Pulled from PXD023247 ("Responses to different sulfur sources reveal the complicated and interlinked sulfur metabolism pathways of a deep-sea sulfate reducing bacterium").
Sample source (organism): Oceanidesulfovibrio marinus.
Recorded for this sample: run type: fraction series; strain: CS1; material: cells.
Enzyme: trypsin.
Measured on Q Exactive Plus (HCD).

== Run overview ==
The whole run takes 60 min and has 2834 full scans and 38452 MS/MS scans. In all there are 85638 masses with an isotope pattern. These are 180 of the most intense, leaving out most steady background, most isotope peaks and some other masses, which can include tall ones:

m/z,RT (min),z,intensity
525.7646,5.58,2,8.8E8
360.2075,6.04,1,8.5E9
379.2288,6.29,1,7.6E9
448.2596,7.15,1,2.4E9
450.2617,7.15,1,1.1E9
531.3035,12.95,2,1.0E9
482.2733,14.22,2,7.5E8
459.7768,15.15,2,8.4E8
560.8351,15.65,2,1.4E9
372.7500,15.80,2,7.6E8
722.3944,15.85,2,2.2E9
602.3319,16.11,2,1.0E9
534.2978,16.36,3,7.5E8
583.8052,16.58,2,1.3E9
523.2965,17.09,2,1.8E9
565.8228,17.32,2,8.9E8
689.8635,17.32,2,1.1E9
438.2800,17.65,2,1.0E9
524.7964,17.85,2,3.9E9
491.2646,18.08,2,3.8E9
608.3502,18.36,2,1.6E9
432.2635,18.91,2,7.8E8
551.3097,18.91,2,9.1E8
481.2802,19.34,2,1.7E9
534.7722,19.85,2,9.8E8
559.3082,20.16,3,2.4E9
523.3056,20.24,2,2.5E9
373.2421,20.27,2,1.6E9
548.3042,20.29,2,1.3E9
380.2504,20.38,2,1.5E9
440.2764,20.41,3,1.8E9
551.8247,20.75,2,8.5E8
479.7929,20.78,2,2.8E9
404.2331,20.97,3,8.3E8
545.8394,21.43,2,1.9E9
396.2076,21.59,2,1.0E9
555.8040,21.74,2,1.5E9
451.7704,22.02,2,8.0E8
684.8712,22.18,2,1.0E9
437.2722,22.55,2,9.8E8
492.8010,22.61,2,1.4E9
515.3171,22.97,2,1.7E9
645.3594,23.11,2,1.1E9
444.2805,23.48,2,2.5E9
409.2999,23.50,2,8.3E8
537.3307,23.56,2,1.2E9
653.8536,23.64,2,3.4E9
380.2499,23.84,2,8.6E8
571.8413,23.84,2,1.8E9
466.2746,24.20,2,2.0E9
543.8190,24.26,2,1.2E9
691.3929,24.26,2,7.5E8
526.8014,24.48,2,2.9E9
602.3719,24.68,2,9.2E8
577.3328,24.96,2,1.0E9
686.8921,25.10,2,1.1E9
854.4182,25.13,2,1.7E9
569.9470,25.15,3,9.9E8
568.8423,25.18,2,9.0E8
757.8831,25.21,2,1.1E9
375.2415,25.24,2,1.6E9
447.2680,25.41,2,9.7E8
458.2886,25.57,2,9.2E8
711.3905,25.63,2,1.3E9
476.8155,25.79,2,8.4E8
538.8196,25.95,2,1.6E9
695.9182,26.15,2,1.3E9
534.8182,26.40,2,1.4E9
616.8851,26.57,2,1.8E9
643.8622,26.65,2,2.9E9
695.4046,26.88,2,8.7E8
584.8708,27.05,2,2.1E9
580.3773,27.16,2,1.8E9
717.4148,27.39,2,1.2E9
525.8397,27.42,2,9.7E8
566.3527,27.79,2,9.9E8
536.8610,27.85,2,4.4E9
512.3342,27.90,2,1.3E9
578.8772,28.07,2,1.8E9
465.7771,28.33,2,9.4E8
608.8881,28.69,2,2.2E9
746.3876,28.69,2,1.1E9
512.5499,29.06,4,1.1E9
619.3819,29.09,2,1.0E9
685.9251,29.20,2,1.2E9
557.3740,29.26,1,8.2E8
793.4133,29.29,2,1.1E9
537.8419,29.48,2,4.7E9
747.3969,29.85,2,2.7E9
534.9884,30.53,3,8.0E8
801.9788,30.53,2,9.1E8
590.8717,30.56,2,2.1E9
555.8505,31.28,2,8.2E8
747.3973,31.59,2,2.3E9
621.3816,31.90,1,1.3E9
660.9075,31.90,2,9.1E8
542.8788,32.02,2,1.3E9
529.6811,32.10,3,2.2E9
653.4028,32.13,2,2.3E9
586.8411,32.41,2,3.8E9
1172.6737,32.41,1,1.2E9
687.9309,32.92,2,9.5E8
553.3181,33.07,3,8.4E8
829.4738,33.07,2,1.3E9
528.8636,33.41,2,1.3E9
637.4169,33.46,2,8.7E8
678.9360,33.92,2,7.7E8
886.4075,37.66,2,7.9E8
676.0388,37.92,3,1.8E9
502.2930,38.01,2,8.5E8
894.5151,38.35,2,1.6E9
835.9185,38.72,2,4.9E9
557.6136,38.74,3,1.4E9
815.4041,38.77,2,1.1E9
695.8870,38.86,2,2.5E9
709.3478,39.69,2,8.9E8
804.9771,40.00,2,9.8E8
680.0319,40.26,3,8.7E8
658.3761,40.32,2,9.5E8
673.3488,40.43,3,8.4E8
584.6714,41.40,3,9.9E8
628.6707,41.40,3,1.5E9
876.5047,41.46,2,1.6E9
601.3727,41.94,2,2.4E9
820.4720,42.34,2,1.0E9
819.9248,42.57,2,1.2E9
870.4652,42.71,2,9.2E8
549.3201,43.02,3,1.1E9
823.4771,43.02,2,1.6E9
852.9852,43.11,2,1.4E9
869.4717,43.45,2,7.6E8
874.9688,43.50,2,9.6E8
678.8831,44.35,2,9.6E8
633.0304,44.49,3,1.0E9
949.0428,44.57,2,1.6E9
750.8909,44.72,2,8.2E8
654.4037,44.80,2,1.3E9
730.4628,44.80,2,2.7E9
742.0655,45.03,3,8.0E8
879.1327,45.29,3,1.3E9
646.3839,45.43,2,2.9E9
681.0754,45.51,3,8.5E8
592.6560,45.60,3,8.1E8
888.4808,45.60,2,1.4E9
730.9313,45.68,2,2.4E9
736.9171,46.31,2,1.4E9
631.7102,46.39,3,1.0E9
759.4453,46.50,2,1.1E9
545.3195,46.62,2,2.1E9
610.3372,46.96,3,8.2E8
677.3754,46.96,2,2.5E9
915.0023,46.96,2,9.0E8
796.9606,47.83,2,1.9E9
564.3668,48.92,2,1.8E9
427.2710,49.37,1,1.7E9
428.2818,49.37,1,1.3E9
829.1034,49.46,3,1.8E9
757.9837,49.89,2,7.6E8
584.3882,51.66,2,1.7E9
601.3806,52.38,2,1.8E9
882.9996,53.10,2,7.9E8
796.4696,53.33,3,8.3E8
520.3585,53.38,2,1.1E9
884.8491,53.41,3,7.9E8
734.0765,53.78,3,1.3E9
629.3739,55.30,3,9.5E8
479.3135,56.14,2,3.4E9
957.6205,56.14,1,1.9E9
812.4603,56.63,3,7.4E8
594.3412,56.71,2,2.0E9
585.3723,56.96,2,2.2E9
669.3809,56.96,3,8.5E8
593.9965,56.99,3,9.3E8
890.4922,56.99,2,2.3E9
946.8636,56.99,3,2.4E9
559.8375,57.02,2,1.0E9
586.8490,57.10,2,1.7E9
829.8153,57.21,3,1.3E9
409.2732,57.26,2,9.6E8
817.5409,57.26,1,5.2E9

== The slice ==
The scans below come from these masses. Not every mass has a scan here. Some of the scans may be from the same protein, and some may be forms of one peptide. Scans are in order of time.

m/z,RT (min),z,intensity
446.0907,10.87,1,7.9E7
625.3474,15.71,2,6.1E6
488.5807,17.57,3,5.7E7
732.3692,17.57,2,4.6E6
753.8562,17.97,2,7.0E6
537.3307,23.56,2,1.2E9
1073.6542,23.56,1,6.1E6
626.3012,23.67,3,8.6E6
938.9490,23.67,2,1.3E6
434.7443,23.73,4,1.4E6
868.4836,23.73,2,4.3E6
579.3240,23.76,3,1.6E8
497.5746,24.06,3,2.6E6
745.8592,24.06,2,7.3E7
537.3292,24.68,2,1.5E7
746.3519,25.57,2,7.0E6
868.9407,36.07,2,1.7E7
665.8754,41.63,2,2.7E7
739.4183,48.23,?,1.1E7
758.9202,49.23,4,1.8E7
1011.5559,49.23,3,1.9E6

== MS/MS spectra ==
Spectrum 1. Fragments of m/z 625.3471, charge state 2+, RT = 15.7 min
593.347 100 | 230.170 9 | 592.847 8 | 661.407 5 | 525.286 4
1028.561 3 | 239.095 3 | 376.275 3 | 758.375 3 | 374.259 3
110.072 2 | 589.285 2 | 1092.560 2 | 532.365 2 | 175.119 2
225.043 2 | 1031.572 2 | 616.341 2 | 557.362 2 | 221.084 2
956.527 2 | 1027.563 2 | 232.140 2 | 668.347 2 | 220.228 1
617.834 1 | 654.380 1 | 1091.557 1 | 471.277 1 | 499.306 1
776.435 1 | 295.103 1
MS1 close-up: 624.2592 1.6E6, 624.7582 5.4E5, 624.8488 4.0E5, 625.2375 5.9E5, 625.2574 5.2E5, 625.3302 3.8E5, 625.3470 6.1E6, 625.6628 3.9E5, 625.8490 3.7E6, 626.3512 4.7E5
Assignment: (tmt)-PM(ox)DEGVK(tmt)
Confidence: more likely than not
Source protein: fructose-bisphosphate aldolase (E8L03_18205, A0ABX6NJE4), if the peptide is right
Peak identities: 376.275 = y1+, 532.365 = y3+, 661.407 = y4+, 776.435 = y5+, 589.285 = b3+, 525.286 = b3-CH4SO+, 593.347 = precursor-CH4SO++, 616.341 = precursor-H2O++, 230.170 = cleaved tag

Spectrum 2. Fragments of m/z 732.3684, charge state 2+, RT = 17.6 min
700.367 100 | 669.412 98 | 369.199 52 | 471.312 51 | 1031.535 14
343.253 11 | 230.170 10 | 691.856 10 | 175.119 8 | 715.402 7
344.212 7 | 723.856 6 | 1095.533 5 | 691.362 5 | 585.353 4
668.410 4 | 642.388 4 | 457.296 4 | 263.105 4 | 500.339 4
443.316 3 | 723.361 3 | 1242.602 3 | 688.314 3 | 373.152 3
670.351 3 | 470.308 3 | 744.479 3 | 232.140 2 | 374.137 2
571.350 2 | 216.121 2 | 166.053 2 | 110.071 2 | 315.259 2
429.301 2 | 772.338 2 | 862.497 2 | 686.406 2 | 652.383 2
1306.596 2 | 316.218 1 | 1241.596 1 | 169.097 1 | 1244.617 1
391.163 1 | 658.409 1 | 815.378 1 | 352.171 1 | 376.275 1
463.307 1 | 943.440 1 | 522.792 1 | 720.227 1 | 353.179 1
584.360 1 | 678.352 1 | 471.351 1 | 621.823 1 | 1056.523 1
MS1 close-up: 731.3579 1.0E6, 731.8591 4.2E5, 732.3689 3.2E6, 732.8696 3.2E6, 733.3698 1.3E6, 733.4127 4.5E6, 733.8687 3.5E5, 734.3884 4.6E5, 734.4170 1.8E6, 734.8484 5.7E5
Assignment: (tmt)-NLQTM(ox)FDHGR
Confidence: almost certain
Source protein: fructose-bisphosphate aldolase (E8L03_18205, A0ABX6NJE4)
Peak identities: 175.119 = y1+, 232.140 = y2+, 369.199 = y3+, 344.212 = b1+, 457.296 = b2+, 585.353 = b3+, 686.406 = b4+, 1095.533 = b7+, 352.171 = y3-NH3+, 815.378 = y7-CH4SO+, 943.440 = y8-CH4SO+, 1056.523 = y9-CH4SO+, 1031.535 = b7-CH4SO+, 316.218 = a1+, 429.301 = a2+, 658.409 = a4+, 700.367 = precursor-CH4SO++, 723.361 = precursor-H2O++, 723.856 = precursor-NH3++, 110.071 = imm. H, 230.170 = cleaved tag

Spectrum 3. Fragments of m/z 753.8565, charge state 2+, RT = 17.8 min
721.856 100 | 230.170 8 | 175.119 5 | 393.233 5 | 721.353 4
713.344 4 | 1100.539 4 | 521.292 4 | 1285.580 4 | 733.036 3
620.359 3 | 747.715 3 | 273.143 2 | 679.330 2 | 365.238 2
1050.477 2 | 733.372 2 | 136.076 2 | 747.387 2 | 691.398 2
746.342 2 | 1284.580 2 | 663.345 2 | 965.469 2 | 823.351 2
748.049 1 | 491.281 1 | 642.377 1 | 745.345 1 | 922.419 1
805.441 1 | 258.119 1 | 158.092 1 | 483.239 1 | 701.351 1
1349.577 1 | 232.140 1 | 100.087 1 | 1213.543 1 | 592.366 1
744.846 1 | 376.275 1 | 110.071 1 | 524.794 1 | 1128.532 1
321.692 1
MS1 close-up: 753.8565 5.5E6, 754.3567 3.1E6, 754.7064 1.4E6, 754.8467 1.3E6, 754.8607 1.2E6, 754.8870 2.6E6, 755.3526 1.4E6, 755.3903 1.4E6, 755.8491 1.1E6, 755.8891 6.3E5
Assignment: (tmt)-YQVANC(cam)YM(ox)GR
Confidence: almost certain
Source protein: fructose-bisphosphate aldolase (E8L03_18205, A0ABX6NJE4)
Peak identities: 175.119 = y1+, 232.140 = y2+, 393.233 = b1+, 521.292 = b2+, 620.359 = b3+, 691.398 = b4+, 805.441 = b5+, 965.469 = b6+, 1128.532 = b7+, 158.092 = y1-NH3+, 823.351 = y7-CH4SO+, 922.419 = y8-CH4SO+, 1050.477 = y9-CH4SO+, 365.238 = a1+, 592.366 = a3+, 1100.539 = a7+, 721.856 = precursor-CH4SO++, 744.846 = precursor-H2O++, 745.345 = precursor-NH3++, 136.076 = imm. Y, 230.170 = cleaved tag

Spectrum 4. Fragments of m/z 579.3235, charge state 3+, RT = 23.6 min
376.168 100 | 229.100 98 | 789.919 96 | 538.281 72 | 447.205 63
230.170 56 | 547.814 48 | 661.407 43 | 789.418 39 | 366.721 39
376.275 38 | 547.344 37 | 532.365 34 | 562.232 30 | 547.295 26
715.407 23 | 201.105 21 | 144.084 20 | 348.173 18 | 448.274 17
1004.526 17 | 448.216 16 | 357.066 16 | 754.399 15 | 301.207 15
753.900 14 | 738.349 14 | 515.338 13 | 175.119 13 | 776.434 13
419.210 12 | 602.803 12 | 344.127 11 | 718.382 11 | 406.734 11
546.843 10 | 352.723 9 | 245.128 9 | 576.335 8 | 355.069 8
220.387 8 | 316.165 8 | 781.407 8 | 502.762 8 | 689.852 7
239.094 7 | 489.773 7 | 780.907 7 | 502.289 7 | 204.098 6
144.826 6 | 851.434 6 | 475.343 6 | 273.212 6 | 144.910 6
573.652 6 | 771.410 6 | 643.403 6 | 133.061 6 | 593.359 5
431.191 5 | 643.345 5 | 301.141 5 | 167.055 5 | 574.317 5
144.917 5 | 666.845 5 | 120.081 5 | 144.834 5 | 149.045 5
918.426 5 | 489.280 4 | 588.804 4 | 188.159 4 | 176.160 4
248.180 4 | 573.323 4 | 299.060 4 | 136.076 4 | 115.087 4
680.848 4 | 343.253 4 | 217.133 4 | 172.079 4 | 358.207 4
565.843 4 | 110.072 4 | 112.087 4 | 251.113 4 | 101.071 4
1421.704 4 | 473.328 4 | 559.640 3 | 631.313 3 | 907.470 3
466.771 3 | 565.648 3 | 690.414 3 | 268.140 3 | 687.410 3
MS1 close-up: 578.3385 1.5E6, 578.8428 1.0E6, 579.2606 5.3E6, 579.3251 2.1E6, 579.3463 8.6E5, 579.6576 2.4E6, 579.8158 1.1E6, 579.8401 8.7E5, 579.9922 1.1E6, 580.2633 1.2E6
Assignment: (tmt)-AFQRPMDEGVK(tmt)
Confidence: almost certain
Source protein: fructose-bisphosphate aldolase (E8L03_18205, A0ABX6NJE4)
Peak identities: 376.275 = y1+, 475.343 = y2+, 532.365 = y3+, 661.407 = y4+, 776.434 = y5+, 907.470 = y6+, 1004.526 = y7+, 502.762 = y7++, 718.382 = y10++, 301.207 = b1+, 448.274 = b2+, 576.335 = b3+, 366.721 = b4++, 538.281 = b7++, 602.803 = b8++, 631.313 = b9++, 680.848 = b10++, 515.338 = y3-NH3+, 643.403 = y4-H2O+, 715.407 = b4-NH3+, 358.207 = b4-NH3++, 406.734 = b5-NH3++, 273.212 = a1+, 573.323 = precursor-H2O+++, 573.652 = precursor-NH3+++, 344.127 = int. PMD, 101.071 = imm. Q, 112.087 = imm. R-NH3, 120.081 = imm. F, 230.170 = cleaved tag

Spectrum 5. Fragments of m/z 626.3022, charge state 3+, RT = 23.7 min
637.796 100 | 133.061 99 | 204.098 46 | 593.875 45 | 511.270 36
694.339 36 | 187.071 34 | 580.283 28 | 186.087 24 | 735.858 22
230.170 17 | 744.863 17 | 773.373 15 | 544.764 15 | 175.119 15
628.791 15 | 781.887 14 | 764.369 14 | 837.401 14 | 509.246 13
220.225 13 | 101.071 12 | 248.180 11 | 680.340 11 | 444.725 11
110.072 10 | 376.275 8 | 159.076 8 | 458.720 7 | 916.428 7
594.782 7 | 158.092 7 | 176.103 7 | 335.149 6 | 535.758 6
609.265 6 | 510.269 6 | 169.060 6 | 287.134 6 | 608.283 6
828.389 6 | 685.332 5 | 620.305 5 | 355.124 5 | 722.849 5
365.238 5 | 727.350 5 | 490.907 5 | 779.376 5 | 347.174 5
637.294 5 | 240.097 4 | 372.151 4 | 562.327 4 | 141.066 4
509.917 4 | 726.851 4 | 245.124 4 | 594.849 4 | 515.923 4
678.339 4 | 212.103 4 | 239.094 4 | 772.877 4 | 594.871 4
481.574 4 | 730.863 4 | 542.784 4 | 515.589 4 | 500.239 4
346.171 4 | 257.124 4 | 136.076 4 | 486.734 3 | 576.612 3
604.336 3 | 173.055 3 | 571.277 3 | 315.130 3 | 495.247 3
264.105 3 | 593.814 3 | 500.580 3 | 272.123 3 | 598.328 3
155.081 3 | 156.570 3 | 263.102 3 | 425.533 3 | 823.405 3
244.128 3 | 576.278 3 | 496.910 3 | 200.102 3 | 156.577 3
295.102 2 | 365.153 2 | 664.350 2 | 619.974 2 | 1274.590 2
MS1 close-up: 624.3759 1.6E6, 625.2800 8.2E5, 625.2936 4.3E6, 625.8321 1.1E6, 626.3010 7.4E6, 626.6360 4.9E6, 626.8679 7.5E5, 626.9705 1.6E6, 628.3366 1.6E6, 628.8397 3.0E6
Assignment: (tmt)-DGVDYHTAADLTGQAN
Confidence: almost certain
Source protein: fructose-bisphosphate aldolase (E8L03_18205, A0ABX6NJE4)
Peak identities: 133.061 = y1+, 204.098 = y2+, 779.376 = b5+, 916.428 = b6+, 458.720 = b6++, 509.246 = b7++, 544.764 = b8++, 580.283 = b9++, 1274.590 = b10+, 637.796 = b10++, 694.339 = b11++, 744.863 = b12++, 773.373 = b13++, 837.401 = b14++, 186.087 = y2-H2O+, 187.071 = y2-NH3+, 315.130 = y3-NH3+, 372.151 = y4-NH3+, 500.239 = b7-H2O++, 535.758 = b8-H2O++, 571.277 = b9-H2O++, 628.791 = b10-H2O++, 685.332 = b11-H2O++, 735.858 = b12-H2O++, 764.369 = b13-H2O++, 828.389 = b14-H2O++, 141.066 = int. TG-H2O, 159.076 = int. TG, 200.102 = int. QA, 244.128 = int. TAA, 257.124 = int. GQA, 272.123 = int. GVD, 287.134 = int. TGQ, 101.071 = imm. Q, 110.072 = imm. H, 136.076 = imm. Y, 230.170 = cleaved tag

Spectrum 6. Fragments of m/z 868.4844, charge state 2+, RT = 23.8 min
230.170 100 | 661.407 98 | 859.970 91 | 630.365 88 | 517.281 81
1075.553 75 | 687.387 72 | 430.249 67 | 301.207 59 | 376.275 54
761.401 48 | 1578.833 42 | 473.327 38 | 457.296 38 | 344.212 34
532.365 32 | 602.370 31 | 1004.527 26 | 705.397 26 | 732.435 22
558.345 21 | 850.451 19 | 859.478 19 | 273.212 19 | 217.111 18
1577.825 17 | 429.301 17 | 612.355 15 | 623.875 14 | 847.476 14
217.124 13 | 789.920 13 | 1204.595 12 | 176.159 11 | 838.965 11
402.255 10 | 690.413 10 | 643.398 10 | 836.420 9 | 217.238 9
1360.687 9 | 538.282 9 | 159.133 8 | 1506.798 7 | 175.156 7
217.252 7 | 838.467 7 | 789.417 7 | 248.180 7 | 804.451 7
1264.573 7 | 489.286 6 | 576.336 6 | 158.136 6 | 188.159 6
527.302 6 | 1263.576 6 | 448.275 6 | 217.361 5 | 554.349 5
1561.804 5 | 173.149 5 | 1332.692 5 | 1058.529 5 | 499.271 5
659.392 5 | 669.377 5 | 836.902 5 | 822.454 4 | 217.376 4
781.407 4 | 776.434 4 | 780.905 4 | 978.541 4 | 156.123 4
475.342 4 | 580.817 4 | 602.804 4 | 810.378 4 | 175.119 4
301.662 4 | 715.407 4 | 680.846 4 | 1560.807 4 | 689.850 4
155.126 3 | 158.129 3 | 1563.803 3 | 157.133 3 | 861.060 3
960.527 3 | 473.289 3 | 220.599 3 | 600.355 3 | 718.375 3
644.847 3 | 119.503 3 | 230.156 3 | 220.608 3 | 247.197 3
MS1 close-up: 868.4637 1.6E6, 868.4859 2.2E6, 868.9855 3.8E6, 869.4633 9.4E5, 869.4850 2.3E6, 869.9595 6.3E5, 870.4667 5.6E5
Same neutral mass as scan 4, in a different charge state and at about the same time. Shared peaks include scan 4's b10++, y1+, y2+, y3+, y4+, y5+, y7+ and y10++.
Assignment: (tmt)-AFQRPMDEGVK(tmt)
Confidence: almost certain
Source protein: fructose-bisphosphate aldolase (E8L03_18205, A0ABX6NJE4)
Peak identities: 376.275 = y1+, 475.342 = y2+, 532.365 = y3+, 661.407 = y4+, 776.434 = y5+, 1004.527 = y7+, 580.817 = y8++, 644.847 = y9++, 718.375 = y10++, 301.207 = b1+, 448.275 = b2+, 576.336 = b3+, 732.435 = b4+, 960.527 = b6+, 1075.553 = b7+, 538.282 = b7++, 1204.595 = b8+, 602.804 = b8++, 1360.687 = b10+, 680.846 = b10++, 643.398 = y4-H2O+, 715.407 = b4-NH3+, 1058.529 = b7-NH3+, 273.212 = a1+, 1332.692 = a10+, 859.478 = precursor-H2O++, 859.970 = precursor-NH3++, 230.170 = cleaved tag

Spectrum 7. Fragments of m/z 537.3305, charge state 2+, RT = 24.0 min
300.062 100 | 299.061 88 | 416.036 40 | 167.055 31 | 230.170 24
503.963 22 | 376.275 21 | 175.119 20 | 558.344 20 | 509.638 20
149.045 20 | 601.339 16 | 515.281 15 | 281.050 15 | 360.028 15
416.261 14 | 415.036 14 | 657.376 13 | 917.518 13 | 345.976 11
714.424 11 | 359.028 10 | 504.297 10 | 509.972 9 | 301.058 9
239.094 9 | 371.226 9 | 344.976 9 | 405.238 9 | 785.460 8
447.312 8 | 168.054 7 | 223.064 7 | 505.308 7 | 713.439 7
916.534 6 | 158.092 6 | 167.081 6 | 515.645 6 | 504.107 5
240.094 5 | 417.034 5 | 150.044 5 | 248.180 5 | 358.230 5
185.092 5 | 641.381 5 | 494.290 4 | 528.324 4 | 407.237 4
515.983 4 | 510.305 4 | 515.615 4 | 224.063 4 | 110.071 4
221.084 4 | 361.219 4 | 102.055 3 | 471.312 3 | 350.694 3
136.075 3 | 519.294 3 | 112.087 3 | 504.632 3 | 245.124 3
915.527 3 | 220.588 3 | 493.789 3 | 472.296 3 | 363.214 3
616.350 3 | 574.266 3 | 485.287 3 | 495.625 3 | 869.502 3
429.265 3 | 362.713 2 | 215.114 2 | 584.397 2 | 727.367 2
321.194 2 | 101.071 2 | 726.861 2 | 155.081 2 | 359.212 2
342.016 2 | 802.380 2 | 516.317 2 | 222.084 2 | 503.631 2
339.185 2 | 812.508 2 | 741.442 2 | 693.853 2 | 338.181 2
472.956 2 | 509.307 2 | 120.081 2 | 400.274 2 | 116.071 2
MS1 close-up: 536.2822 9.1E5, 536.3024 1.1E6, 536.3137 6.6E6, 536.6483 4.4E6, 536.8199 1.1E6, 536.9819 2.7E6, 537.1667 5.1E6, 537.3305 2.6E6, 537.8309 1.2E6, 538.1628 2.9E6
Assignment: (tmt)-QIIEVSR
Confidence: highly likely
Source protein: fructose-bisphosphate aldolase (E8L03_18205, A0ABX6NJE4)
Peak identities: 175.119 = y1+, 361.219 = y3+, 358.230 = b1+, 471.312 = b2+, 584.397 = b3+, 713.439 = b4+, 812.508 = b5+, 158.092 = y1-NH3+, 245.124 = y2-NH3+, 528.324 = precursor-H2O++, 101.071 = imm. Q, 102.055 = imm. E, 112.087 = imm. R-NH3, 230.170 = cleaved tag

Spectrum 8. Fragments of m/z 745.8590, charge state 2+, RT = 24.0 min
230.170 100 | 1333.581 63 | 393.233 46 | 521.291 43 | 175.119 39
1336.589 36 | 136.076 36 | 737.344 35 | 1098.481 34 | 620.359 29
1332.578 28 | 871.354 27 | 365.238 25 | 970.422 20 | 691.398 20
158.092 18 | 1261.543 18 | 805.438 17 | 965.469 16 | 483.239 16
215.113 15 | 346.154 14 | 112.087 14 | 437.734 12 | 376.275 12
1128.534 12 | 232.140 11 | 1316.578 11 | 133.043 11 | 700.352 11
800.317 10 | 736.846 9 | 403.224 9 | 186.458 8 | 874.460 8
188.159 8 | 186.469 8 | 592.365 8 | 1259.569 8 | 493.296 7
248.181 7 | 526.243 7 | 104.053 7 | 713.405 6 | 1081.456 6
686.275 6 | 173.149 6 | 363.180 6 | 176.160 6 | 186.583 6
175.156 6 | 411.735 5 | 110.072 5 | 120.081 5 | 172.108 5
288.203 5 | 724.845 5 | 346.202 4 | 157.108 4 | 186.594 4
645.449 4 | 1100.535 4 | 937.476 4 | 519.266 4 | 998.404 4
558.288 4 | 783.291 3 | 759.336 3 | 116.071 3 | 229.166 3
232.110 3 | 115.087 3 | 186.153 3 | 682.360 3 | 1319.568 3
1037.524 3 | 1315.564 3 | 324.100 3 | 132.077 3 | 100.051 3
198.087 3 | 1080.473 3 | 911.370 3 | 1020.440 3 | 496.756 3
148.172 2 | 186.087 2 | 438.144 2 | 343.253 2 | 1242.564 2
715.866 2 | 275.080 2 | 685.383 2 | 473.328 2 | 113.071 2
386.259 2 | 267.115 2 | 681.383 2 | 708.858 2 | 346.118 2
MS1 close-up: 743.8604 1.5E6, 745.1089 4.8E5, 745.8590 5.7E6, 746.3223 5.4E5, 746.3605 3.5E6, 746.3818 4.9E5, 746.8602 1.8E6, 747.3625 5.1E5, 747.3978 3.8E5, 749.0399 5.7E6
Compared with scan 3, this peptide measures about 15.99 Da lighter. Shared peaks include scan 3's b2+, b3+, b4+, b5+, b6+, b7+, y1+ and y2+.
Assignment: (tmt)-YQVANC(cam)YMGR
Confidence: almost certain
Source protein: fructose-bisphosphate aldolase (E8L03_18205, A0ABX6NJE4)
Peak identities: 175.119 = y1+, 232.140 = y2+, 363.180 = y3+, 526.243 = y4+, 686.275 = y5+, 800.317 = y6+, 871.354 = y7+, 970.422 = y8+, 1098.481 = y9+, 393.233 = b1+, 521.291 = b2+, 620.359 = b3+, 691.398 = b4+, 805.438 = b5+, 965.469 = b6+, 1128.534 = b7+, 1259.569 = b8+, 157.108 = y1-H2O+, 158.092 = y1-NH3+, 215.113 = y2-NH3+, 346.154 = y3-NH3+, 783.291 = y6-NH3+, 1081.456 = y9-NH3+, 365.238 = a1+, 493.296 = a2+, 592.365 = a3+, 937.476 = a6+, 1100.535 = a7+, 736.846 = precursor-H2O++, 737.344 = precursor-NH3++, 186.087 = int. AN, 275.080 = int. NC(cam), 324.100 = int. C(cam)Y, 346.118 = int. ANC(cam), 438.144 = int. NC(cam)Y, 104.053 = imm. M, 112.087 = imm. R-NH3, 133.043 = imm. C(cam), 136.076 = imm. Y, 230.170 = cleaved tag

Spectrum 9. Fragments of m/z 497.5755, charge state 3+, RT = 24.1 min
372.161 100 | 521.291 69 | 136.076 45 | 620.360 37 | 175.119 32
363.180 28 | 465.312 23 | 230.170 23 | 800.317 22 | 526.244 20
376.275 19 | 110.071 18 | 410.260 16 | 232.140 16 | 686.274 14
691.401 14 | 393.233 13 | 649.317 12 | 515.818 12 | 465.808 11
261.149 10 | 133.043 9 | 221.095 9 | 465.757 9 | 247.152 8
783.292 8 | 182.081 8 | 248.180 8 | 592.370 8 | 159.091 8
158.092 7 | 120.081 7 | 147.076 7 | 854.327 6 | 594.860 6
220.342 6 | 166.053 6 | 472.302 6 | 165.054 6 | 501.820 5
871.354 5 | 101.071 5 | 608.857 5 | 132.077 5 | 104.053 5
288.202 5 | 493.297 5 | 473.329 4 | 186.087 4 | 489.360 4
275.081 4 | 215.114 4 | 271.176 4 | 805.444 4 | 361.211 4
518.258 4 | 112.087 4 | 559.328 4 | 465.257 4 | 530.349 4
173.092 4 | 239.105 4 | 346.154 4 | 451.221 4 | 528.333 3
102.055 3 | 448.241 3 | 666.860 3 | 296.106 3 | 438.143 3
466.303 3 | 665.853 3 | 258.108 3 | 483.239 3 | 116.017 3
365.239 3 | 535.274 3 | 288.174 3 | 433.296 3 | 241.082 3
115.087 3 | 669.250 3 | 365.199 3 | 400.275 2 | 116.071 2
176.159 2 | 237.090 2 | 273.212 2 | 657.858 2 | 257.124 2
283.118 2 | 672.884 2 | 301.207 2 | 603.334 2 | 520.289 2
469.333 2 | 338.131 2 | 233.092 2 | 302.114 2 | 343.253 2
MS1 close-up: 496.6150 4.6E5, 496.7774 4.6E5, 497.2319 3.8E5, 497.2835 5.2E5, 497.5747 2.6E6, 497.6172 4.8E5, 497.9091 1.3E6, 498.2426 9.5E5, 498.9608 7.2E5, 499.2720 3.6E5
Same neutral mass as scan 8, at another charge and at about the same time. Recurring here: that scan's b5+, y1+, y2+, y3+, y4+, y5+, y6+ and y7+.
Assignment: (tmt)-YQVANC(cam)YMGR
Confidence: almost certain
Source protein: fructose-bisphosphate aldolase (E8L03_18205, A0ABX6NJE4)
Peak identities: 175.119 = y1+, 232.140 = y2+, 363.180 = y3+, 526.244 = y4+, 686.274 = y5+, 800.317 = y6+, 871.354 = y7+, 393.233 = b1+, 521.291 = b2+, 620.360 = b3+, 691.401 = b4+, 805.444 = b5+, 158.092 = y1-NH3+, 215.114 = y2-NH3+, 346.154 = y3-NH3+, 669.250 = y5-NH3+, 783.292 = y6-NH3+, 854.327 = y7-NH3+, 603.334 = b3-NH3+, 365.239 = a1+, 493.297 = a2+, 592.370 = a3+, 186.087 = int. AN, 275.081 = int. NC(cam), 438.143 = int. NC(cam)Y, 101.071 = imm. Q, 104.053 = imm. M, 112.087 = imm. R-NH3, 133.043 = imm. C(cam), 136.076 = imm. Y, 230.170 = cleaved tag

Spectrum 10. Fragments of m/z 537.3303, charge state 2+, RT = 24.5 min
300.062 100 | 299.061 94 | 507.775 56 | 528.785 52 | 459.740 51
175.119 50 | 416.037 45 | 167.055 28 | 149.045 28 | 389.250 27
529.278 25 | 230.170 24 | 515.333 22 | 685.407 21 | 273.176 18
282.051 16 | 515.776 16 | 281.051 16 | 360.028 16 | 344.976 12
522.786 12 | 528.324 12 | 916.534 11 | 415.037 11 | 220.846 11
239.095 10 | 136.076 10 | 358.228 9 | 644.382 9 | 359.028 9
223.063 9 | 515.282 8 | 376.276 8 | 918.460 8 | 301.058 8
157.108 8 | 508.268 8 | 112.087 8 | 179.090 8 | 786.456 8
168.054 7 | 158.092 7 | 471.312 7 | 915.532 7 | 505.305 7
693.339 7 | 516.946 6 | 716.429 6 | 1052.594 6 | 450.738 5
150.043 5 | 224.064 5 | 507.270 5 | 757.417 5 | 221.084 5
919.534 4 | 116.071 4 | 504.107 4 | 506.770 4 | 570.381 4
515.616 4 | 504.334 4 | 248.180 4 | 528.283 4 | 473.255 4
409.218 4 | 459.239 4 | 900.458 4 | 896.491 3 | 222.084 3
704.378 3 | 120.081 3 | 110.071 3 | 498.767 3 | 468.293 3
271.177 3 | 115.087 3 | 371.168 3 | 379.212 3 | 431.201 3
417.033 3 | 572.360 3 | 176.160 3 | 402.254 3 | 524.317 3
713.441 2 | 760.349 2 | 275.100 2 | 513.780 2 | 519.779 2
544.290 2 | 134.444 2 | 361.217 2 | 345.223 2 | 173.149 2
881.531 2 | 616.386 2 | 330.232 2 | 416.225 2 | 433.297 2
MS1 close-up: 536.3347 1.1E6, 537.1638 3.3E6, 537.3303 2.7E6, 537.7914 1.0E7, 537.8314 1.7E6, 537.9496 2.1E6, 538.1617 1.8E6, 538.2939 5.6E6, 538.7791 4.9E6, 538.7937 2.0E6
Assignment: (tmt)-QIVDTIR
Confidence: about even
Peak identities: 175.119 = y1+, 389.250 = y3+, 716.429 = y6+, 358.228 = b1+, 471.312 = b2+, 570.381 = b3+, 685.407 = b4+, 786.456 = b5+, 157.108 = y1-H2O+, 158.092 = y1-NH3+, 271.177 = y2-NH3+, 881.531 = b6-H2O+, 330.232 = a1+, 528.324 = precursor-H2O++, 112.087 = imm. R-NH3, 230.170 = cleaved tag

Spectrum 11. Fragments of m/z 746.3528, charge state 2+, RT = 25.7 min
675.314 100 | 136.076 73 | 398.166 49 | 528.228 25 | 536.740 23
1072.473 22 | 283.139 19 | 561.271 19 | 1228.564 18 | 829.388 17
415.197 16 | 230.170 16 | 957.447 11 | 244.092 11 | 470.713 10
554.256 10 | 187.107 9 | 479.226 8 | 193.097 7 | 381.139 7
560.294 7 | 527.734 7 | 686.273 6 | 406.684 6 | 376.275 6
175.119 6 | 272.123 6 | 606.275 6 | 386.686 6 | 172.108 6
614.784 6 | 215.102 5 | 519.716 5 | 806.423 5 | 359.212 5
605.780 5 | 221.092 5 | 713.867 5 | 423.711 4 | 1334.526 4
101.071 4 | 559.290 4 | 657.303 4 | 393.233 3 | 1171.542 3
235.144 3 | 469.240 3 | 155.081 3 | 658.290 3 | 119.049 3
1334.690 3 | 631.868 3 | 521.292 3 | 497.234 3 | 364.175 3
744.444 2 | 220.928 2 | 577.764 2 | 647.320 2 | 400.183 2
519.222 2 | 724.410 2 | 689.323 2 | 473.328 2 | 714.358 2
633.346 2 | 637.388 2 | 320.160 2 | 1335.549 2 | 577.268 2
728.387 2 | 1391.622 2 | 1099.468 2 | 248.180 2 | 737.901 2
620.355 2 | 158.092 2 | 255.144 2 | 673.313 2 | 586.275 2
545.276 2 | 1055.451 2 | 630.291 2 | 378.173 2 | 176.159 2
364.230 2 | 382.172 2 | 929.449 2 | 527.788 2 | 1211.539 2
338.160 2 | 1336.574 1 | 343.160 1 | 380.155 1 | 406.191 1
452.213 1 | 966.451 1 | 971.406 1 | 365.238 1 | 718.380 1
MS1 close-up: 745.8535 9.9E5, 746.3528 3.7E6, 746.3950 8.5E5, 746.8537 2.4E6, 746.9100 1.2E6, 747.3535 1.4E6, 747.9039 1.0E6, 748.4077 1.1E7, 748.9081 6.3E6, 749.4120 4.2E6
Compared with scan 9, this peptide measures about 0.99 Da heavier. The peaks in common include scan 9's b1+, b2+, b3+, y1+ and y5+. Moved by the same mass: scan 9's b5+ to 806.423.
Assignment: (tmt)-YQVAN(deam)C(cam)YMGR
Confidence: about even
Source protein: fructose-bisphosphate aldolase (E8L03_18205, A0ABX6NJE4), if the peptide is right
Peak identities: 175.119 = y1+, 686.273 = y5+, 971.406 = y8+, 1099.468 = y9+, 393.233 = b1+, 521.292 = b2+, 620.355 = b3+, 806.423 = b5+, 966.451 = b6+, 158.092 = y1-NH3+, 365.238 = a1+, 101.071 = imm. Q, 136.076 = imm. Y, 230.170 = cleaved tag

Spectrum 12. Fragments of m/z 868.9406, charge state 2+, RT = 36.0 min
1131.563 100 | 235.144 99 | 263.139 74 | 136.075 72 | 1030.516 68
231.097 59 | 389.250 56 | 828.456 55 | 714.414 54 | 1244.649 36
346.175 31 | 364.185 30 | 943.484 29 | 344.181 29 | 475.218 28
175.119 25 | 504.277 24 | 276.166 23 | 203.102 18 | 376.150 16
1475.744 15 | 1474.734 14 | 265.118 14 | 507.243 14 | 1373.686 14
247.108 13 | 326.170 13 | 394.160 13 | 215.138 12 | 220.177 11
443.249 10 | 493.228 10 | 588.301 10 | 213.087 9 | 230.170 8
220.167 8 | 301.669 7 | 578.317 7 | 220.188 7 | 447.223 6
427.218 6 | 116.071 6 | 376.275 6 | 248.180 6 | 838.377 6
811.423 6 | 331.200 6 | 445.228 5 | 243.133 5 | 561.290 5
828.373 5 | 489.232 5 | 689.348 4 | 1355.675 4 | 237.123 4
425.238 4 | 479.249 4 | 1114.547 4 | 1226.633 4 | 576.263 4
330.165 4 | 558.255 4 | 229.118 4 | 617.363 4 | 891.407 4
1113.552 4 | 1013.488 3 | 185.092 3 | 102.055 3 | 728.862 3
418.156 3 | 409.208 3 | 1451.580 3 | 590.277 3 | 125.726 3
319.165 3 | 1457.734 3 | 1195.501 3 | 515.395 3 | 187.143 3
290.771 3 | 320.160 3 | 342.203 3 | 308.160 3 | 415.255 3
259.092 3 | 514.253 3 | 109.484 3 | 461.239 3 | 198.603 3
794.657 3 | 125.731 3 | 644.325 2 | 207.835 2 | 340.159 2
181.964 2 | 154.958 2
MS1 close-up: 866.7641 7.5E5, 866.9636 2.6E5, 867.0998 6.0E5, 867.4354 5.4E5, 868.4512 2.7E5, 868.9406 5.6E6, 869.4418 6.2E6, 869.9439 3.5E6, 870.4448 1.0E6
Assignment: VYTELTSDNPIDLTR
Confidence: almost certain
Source protein: fructose-bisphosphate aldolase (E8L03_18205, A0ABX6NJE4)
Peak identities: 175.119 = y1+, 276.166 = y2+, 389.250 = y3+, 504.277 = y4+, 617.363 = y5+, 714.414 = y6+, 828.456 = y7+, 943.484 = y8+, 1030.516 = y9+, 1131.563 = y10+, 1244.649 = y11+, 1373.686 = y12+, 1474.734 = y13+, 263.139 = b2+, 364.185 = b3+, 493.228 = b4+, 811.423 = y7-NH3+, 1013.488 = y9-NH3+, 507.243 = y9-NH3++, 1113.552 = y10-H2O+, 1226.633 = y11-H2O+, 1355.675 = y12-H2O+, 728.862 = y13-H2O++, 346.175 = b3-H2O+, 475.218 = b4-H2O+, 588.301 = b5-H2O+, 689.348 = b6-H2O+, 891.407 = b8-H2O+, 235.144 = a2+, 187.143 = int. LT-CO, 203.102 = int. TE-CO, 213.087 = int. TE-H2O, 215.138 = int. LT, 229.118 = int. ID, 231.097 = int. TE, 237.123 = int. YT-CO, 243.133 = int. EL, 247.108 = int. YT-H2O, 265.118 = int. YT, 326.170 = int. PID, 330.165 = int. DLT, 342.203 = int. IDL, 344.181 = int. TEL, 376.150 = int. YTE-H2O, 394.160 = int. YTE, 418.156 = int. TSDN, 443.249 = int. IDLT, 445.228 = int. TELT, 102.055 = imm. E, 136.075 = imm. Y, 1114.547 = y10-H2O+ M+1, 1475.744 = y13+ M+1

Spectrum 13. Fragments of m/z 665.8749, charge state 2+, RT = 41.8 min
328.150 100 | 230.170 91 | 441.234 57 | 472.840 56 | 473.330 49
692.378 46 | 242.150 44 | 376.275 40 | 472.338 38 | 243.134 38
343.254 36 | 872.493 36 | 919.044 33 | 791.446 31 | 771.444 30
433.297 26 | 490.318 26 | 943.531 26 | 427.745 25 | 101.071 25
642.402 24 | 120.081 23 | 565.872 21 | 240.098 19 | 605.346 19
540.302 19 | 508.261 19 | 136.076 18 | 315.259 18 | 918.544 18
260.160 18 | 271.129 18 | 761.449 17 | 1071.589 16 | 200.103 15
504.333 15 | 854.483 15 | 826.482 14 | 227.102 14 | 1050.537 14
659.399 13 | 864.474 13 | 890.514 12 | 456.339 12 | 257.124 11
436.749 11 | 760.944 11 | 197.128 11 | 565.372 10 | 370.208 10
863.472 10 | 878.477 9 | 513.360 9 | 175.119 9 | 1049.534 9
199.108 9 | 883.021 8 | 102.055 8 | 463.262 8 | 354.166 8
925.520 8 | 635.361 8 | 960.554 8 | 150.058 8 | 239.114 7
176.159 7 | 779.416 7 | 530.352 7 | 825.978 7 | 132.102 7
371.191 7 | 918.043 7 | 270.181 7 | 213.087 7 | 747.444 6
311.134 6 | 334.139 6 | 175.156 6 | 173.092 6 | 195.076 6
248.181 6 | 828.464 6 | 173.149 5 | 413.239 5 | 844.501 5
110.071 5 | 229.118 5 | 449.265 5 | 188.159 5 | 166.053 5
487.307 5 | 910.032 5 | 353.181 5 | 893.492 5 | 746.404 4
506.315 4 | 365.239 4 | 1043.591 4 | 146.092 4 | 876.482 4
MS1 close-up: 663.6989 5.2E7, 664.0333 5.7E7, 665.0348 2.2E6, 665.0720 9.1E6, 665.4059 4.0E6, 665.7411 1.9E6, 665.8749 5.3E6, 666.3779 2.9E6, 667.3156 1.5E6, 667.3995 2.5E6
Assignment: (tmt)-LLGEETAQQL
Confidence: almost certain
Source protein: fructose-bisphosphate aldolase (E8L03_18205, A0ABX6NJE4)
Peak identities: 132.102 = y1+, 260.160 = y2+, 343.254 = b1+, 456.339 = b2+, 513.360 = b3+, 642.402 = b4+, 771.444 = b5+, 872.493 = b6+, 943.531 = b7+, 1071.589 = b8+, 242.150 = y2-H2O+, 243.134 = y2-NH3+, 370.208 = y3-H2O+, 371.191 = y3-NH3+, 854.483 = b6-H2O+, 925.520 = b7-H2O+, 315.259 = a1+, 844.501 = a6+, 1043.591 = a8+, 101.071 = imm. Q, 102.055 = imm. E, 230.170 = cleaved tag

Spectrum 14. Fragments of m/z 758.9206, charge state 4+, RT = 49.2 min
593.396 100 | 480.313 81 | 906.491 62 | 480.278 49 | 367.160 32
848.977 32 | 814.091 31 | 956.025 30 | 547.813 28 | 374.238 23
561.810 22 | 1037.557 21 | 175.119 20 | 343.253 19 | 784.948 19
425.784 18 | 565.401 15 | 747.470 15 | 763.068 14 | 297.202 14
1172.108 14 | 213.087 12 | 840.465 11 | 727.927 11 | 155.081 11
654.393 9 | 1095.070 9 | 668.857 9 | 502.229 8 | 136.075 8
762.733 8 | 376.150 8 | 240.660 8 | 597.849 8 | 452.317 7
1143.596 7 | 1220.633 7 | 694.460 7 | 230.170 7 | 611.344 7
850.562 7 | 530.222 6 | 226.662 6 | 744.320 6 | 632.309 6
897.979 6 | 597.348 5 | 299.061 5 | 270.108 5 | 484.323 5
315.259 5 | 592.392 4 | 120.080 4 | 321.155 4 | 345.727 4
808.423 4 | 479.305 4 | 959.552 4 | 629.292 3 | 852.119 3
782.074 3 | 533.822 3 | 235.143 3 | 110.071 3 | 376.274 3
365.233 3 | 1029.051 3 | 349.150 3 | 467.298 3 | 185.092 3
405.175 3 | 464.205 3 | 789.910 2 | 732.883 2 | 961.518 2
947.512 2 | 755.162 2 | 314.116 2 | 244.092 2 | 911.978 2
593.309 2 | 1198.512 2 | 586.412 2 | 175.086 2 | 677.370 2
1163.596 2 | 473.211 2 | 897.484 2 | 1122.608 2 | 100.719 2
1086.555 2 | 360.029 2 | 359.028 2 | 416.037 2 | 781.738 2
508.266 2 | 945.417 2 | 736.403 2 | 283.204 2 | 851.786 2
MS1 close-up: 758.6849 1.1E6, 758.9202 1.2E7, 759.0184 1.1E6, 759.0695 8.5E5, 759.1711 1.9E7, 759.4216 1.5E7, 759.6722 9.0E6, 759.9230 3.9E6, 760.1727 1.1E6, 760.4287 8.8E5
Assignment: (tmt)-LHLPGPDYVDQNFLQTDRPIPVIR
Confidence: almost certain
Source protein: fructose-bisphosphate aldolase (E8L03_18205, A0ABX6NJE4)
Peak identities: 175.119 = y1+, 484.323 = y4+, 694.460 = y6+, 850.562 = y7+, 425.784 = y7++, 533.822 = y9++, 597.849 = y10++, 654.393 = y11++, 727.927 = y12++, 784.948 = y13++, 848.977 = y14++, 906.491 = y15++, 956.025 = y16++, 1037.557 = y17++, 1095.070 = y18++, 1143.596 = y19++, 762.733 = y19+++, 1172.108 = y20++, 781.738 = y20+++, 1220.633 = y21++, 814.091 = y21+++, 851.786 = y22+++, 343.253 = b1+, 480.313 = b2+, 240.660 = b2++, 593.396 = b3+, 297.202 = b3++, 345.727 = b4++, 747.470 = b5+, 374.238 = b5++, 959.552 = b7+, 480.278 = b7++, 1122.608 = b8+, 561.810 = b8++, 611.344 = b9++, 668.857 = b10++, 732.883 = b11++, 789.910 = b12++, 467.298 = y4-NH3+, 840.465 = y14-NH3++, 897.979 = y15-NH3++, 947.512 = y16-NH3++, 1029.051 = y17-NH3++, 1086.555 = y18-NH3++, 1163.596 = y20-NH3++, 365.233 = b5-H2O++, 315.259 = a1+, 452.317 = a2+, 565.401 = a3+, 155.081 = int. PG, 185.092 = int. PD-CO, 213.087 = int. PD, 244.092 = int. DQ, 270.108 = int. GPD, 367.160 = int. PGPD, 376.150 = int. PDY, 530.222 = int. PGPDY, 629.292 = int. PGPDYV, 110.071 = imm. H, 120.080 = imm. F, 136.075 = imm. Y, 230.170 = cleaved tag, 763.068 = y19+++ M+1, 782.074 = y20+++ M+1, 852.119 = y22+++ M+1

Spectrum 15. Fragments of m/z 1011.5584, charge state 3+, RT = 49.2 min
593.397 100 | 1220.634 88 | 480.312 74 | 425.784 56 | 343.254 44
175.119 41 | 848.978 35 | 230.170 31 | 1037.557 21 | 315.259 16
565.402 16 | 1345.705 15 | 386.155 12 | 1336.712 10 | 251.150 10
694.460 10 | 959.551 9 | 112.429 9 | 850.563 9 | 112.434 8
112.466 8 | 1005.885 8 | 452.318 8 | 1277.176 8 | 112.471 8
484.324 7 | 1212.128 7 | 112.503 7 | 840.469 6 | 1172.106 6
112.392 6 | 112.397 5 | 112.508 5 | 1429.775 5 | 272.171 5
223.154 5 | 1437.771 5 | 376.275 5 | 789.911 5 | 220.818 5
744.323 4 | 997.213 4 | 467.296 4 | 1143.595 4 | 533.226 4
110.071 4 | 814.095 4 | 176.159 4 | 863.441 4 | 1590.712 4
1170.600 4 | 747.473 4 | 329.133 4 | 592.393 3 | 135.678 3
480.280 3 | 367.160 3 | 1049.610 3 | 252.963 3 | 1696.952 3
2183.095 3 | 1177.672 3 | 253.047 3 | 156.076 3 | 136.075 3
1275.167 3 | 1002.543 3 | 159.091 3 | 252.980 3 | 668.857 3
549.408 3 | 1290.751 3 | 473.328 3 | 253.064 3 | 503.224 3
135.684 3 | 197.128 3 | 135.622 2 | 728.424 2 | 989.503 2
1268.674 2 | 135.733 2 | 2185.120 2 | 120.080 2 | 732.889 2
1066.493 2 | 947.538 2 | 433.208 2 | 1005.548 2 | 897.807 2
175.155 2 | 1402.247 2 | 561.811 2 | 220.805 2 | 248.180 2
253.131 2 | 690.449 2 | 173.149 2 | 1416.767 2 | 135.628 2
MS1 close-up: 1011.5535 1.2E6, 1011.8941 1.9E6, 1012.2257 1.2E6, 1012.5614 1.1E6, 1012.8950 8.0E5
The same neutral mass as scan 14, in a different charge state and at about the same time. Recurring here: that scan's y7+, y7++, y14++, y17++, y19++, y20++, y21++ and y21+++.
Assignment: (tmt)-LHLPGPDYVDQNFLQTDRPIPVIR
Confidence: almost certain
Source protein: fructose-bisphosphate aldolase (E8L03_18205, A0ABX6NJE4)
Peak identities: 175.119 = y1+, 484.324 = y4+, 694.460 = y6+, 850.563 = y7+, 425.784 = y7++, 1696.952 = y14+, 848.978 = y14++, 1037.557 = y17++, 1143.595 = y19++, 1172.106 = y20++, 1220.634 = y21++, 814.095 = y21+++, 1277.176 = y22++, 1345.705 = y23++, 343.254 = b1+, 480.312 = b2+, 593.397 = b3+, 690.449 = b4+, 747.473 = b5+, 959.551 = b7+, 480.280 = b7++, 561.811 = b8++, 1336.712 = b10+, 668.857 = b10++, 732.889 = b11++, 789.911 = b12++, 863.441 = b13++, 2183.095 = b17+, 1275.167 = b20++, 1429.775 = b23++, 467.296 = y4-NH3+, 1049.610 = y9-NH3+, 1177.672 = y10-NH3+, 1290.751 = y11-NH3+, 840.469 = y14-NH3++, 1212.128 = y21-NH3++, 315.259 = a1+, 452.318 = a2+, 565.402 = a3+, 1005.548 = precursor-H2O+++, 1005.885 = precursor-NH3+++, 197.128 = int. PV, 223.154 = int. HL-CO, 251.150 = int. HL, 367.160 = int. PGPD, 110.071 = imm. H, 120.080 = imm. F, 136.075 = imm. Y, 230.170 = cleaved tag

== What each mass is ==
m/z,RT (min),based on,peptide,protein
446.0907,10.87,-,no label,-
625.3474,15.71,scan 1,(tmt)-PM(ox)DEGVK(tmt) (uncertain),"fructose-bisphosphate aldolase (A0ABX6NJE4), if the peptide is right"
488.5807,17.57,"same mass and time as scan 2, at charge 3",(tmt)-NLQTM(ox)FDHGR,fructose-bisphosphate aldolase (A0ABX6NJE4)
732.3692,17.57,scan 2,(tmt)-NLQTM(ox)FDHGR,fructose-bisphosphate aldolase (A0ABX6NJE4)
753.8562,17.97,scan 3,(tmt)-YQVANC(cam)YM(ox)GR,fructose-bisphosphate aldolase (A0ABX6NJE4)
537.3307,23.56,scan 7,(tmt)-QIIEVSR,fructose-bisphosphate aldolase (A0ABX6NJE4)
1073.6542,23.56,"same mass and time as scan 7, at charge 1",(tmt)-QIIEVSR,fructose-bisphosphate aldolase (A0ABX6NJE4)
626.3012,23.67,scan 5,(tmt)-DGVDYHTAADLTGQAN,fructose-bisphosphate aldolase (A0ABX6NJE4)
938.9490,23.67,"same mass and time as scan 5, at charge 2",(tmt)-DGVDYHTAADLTGQAN,fructose-bisphosphate aldolase (A0ABX6NJE4)
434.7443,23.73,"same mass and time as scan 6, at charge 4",(tmt)-AFQRPMDEGVK(tmt),fructose-bisphosphate aldolase (A0ABX6NJE4)
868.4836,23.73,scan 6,(tmt)-AFQRPMDEGVK(tmt),fructose-bisphosphate aldolase (A0ABX6NJE4)
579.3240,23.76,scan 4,(tmt)-AFQRPMDEGVK(tmt),fructose-bisphosphate aldolase (A0ABX6NJE4)
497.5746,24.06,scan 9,(tmt)-YQVANC(cam)YMGR,fructose-bisphosphate aldolase (A0ABX6NJE4)
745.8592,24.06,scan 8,(tmt)-YQVANC(cam)YMGR,fructose-bisphosphate aldolase (A0ABX6NJE4)
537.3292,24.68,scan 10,(tmt)-QIVDTIR (uncertain),-
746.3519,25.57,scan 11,(tmt)-YQVAN(deam)C(cam)YMGR (uncertain),"fructose-bisphosphate aldolase (A0ABX6NJE4), if the peptide is right"
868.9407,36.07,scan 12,VYTELTSDNPIDLTR,fructose-bisphosphate aldolase (A0ABX6NJE4)
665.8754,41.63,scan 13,(tmt)-LLGEETAQQL,fructose-bisphosphate aldolase (A0ABX6NJE4)
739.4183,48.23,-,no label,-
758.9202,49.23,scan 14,(tmt)-LHLPGPDYVDQNFLQTDRPIPVIR,fructose-bisphosphate aldolase (A0ABX6NJE4)
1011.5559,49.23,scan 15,(tmt)-LHLPGPDYVDQNFLQTDRPIPVIR,fructose-bisphosphate aldolase (A0ABX6NJE4)

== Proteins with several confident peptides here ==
- Scans 2, 3, 4, 5, 6, 7, 8, 9, 12, 13, 14 and 15: 8 peptides of fructose-bisphosphate aldolase (E8L03_18205, A0ABX6NJE4). These scans cover residues 7-16, 29-62, 179-185, 211-226, 260-284 and 323-333 of its 350 residues. Scans 1 and 11 may belong here too.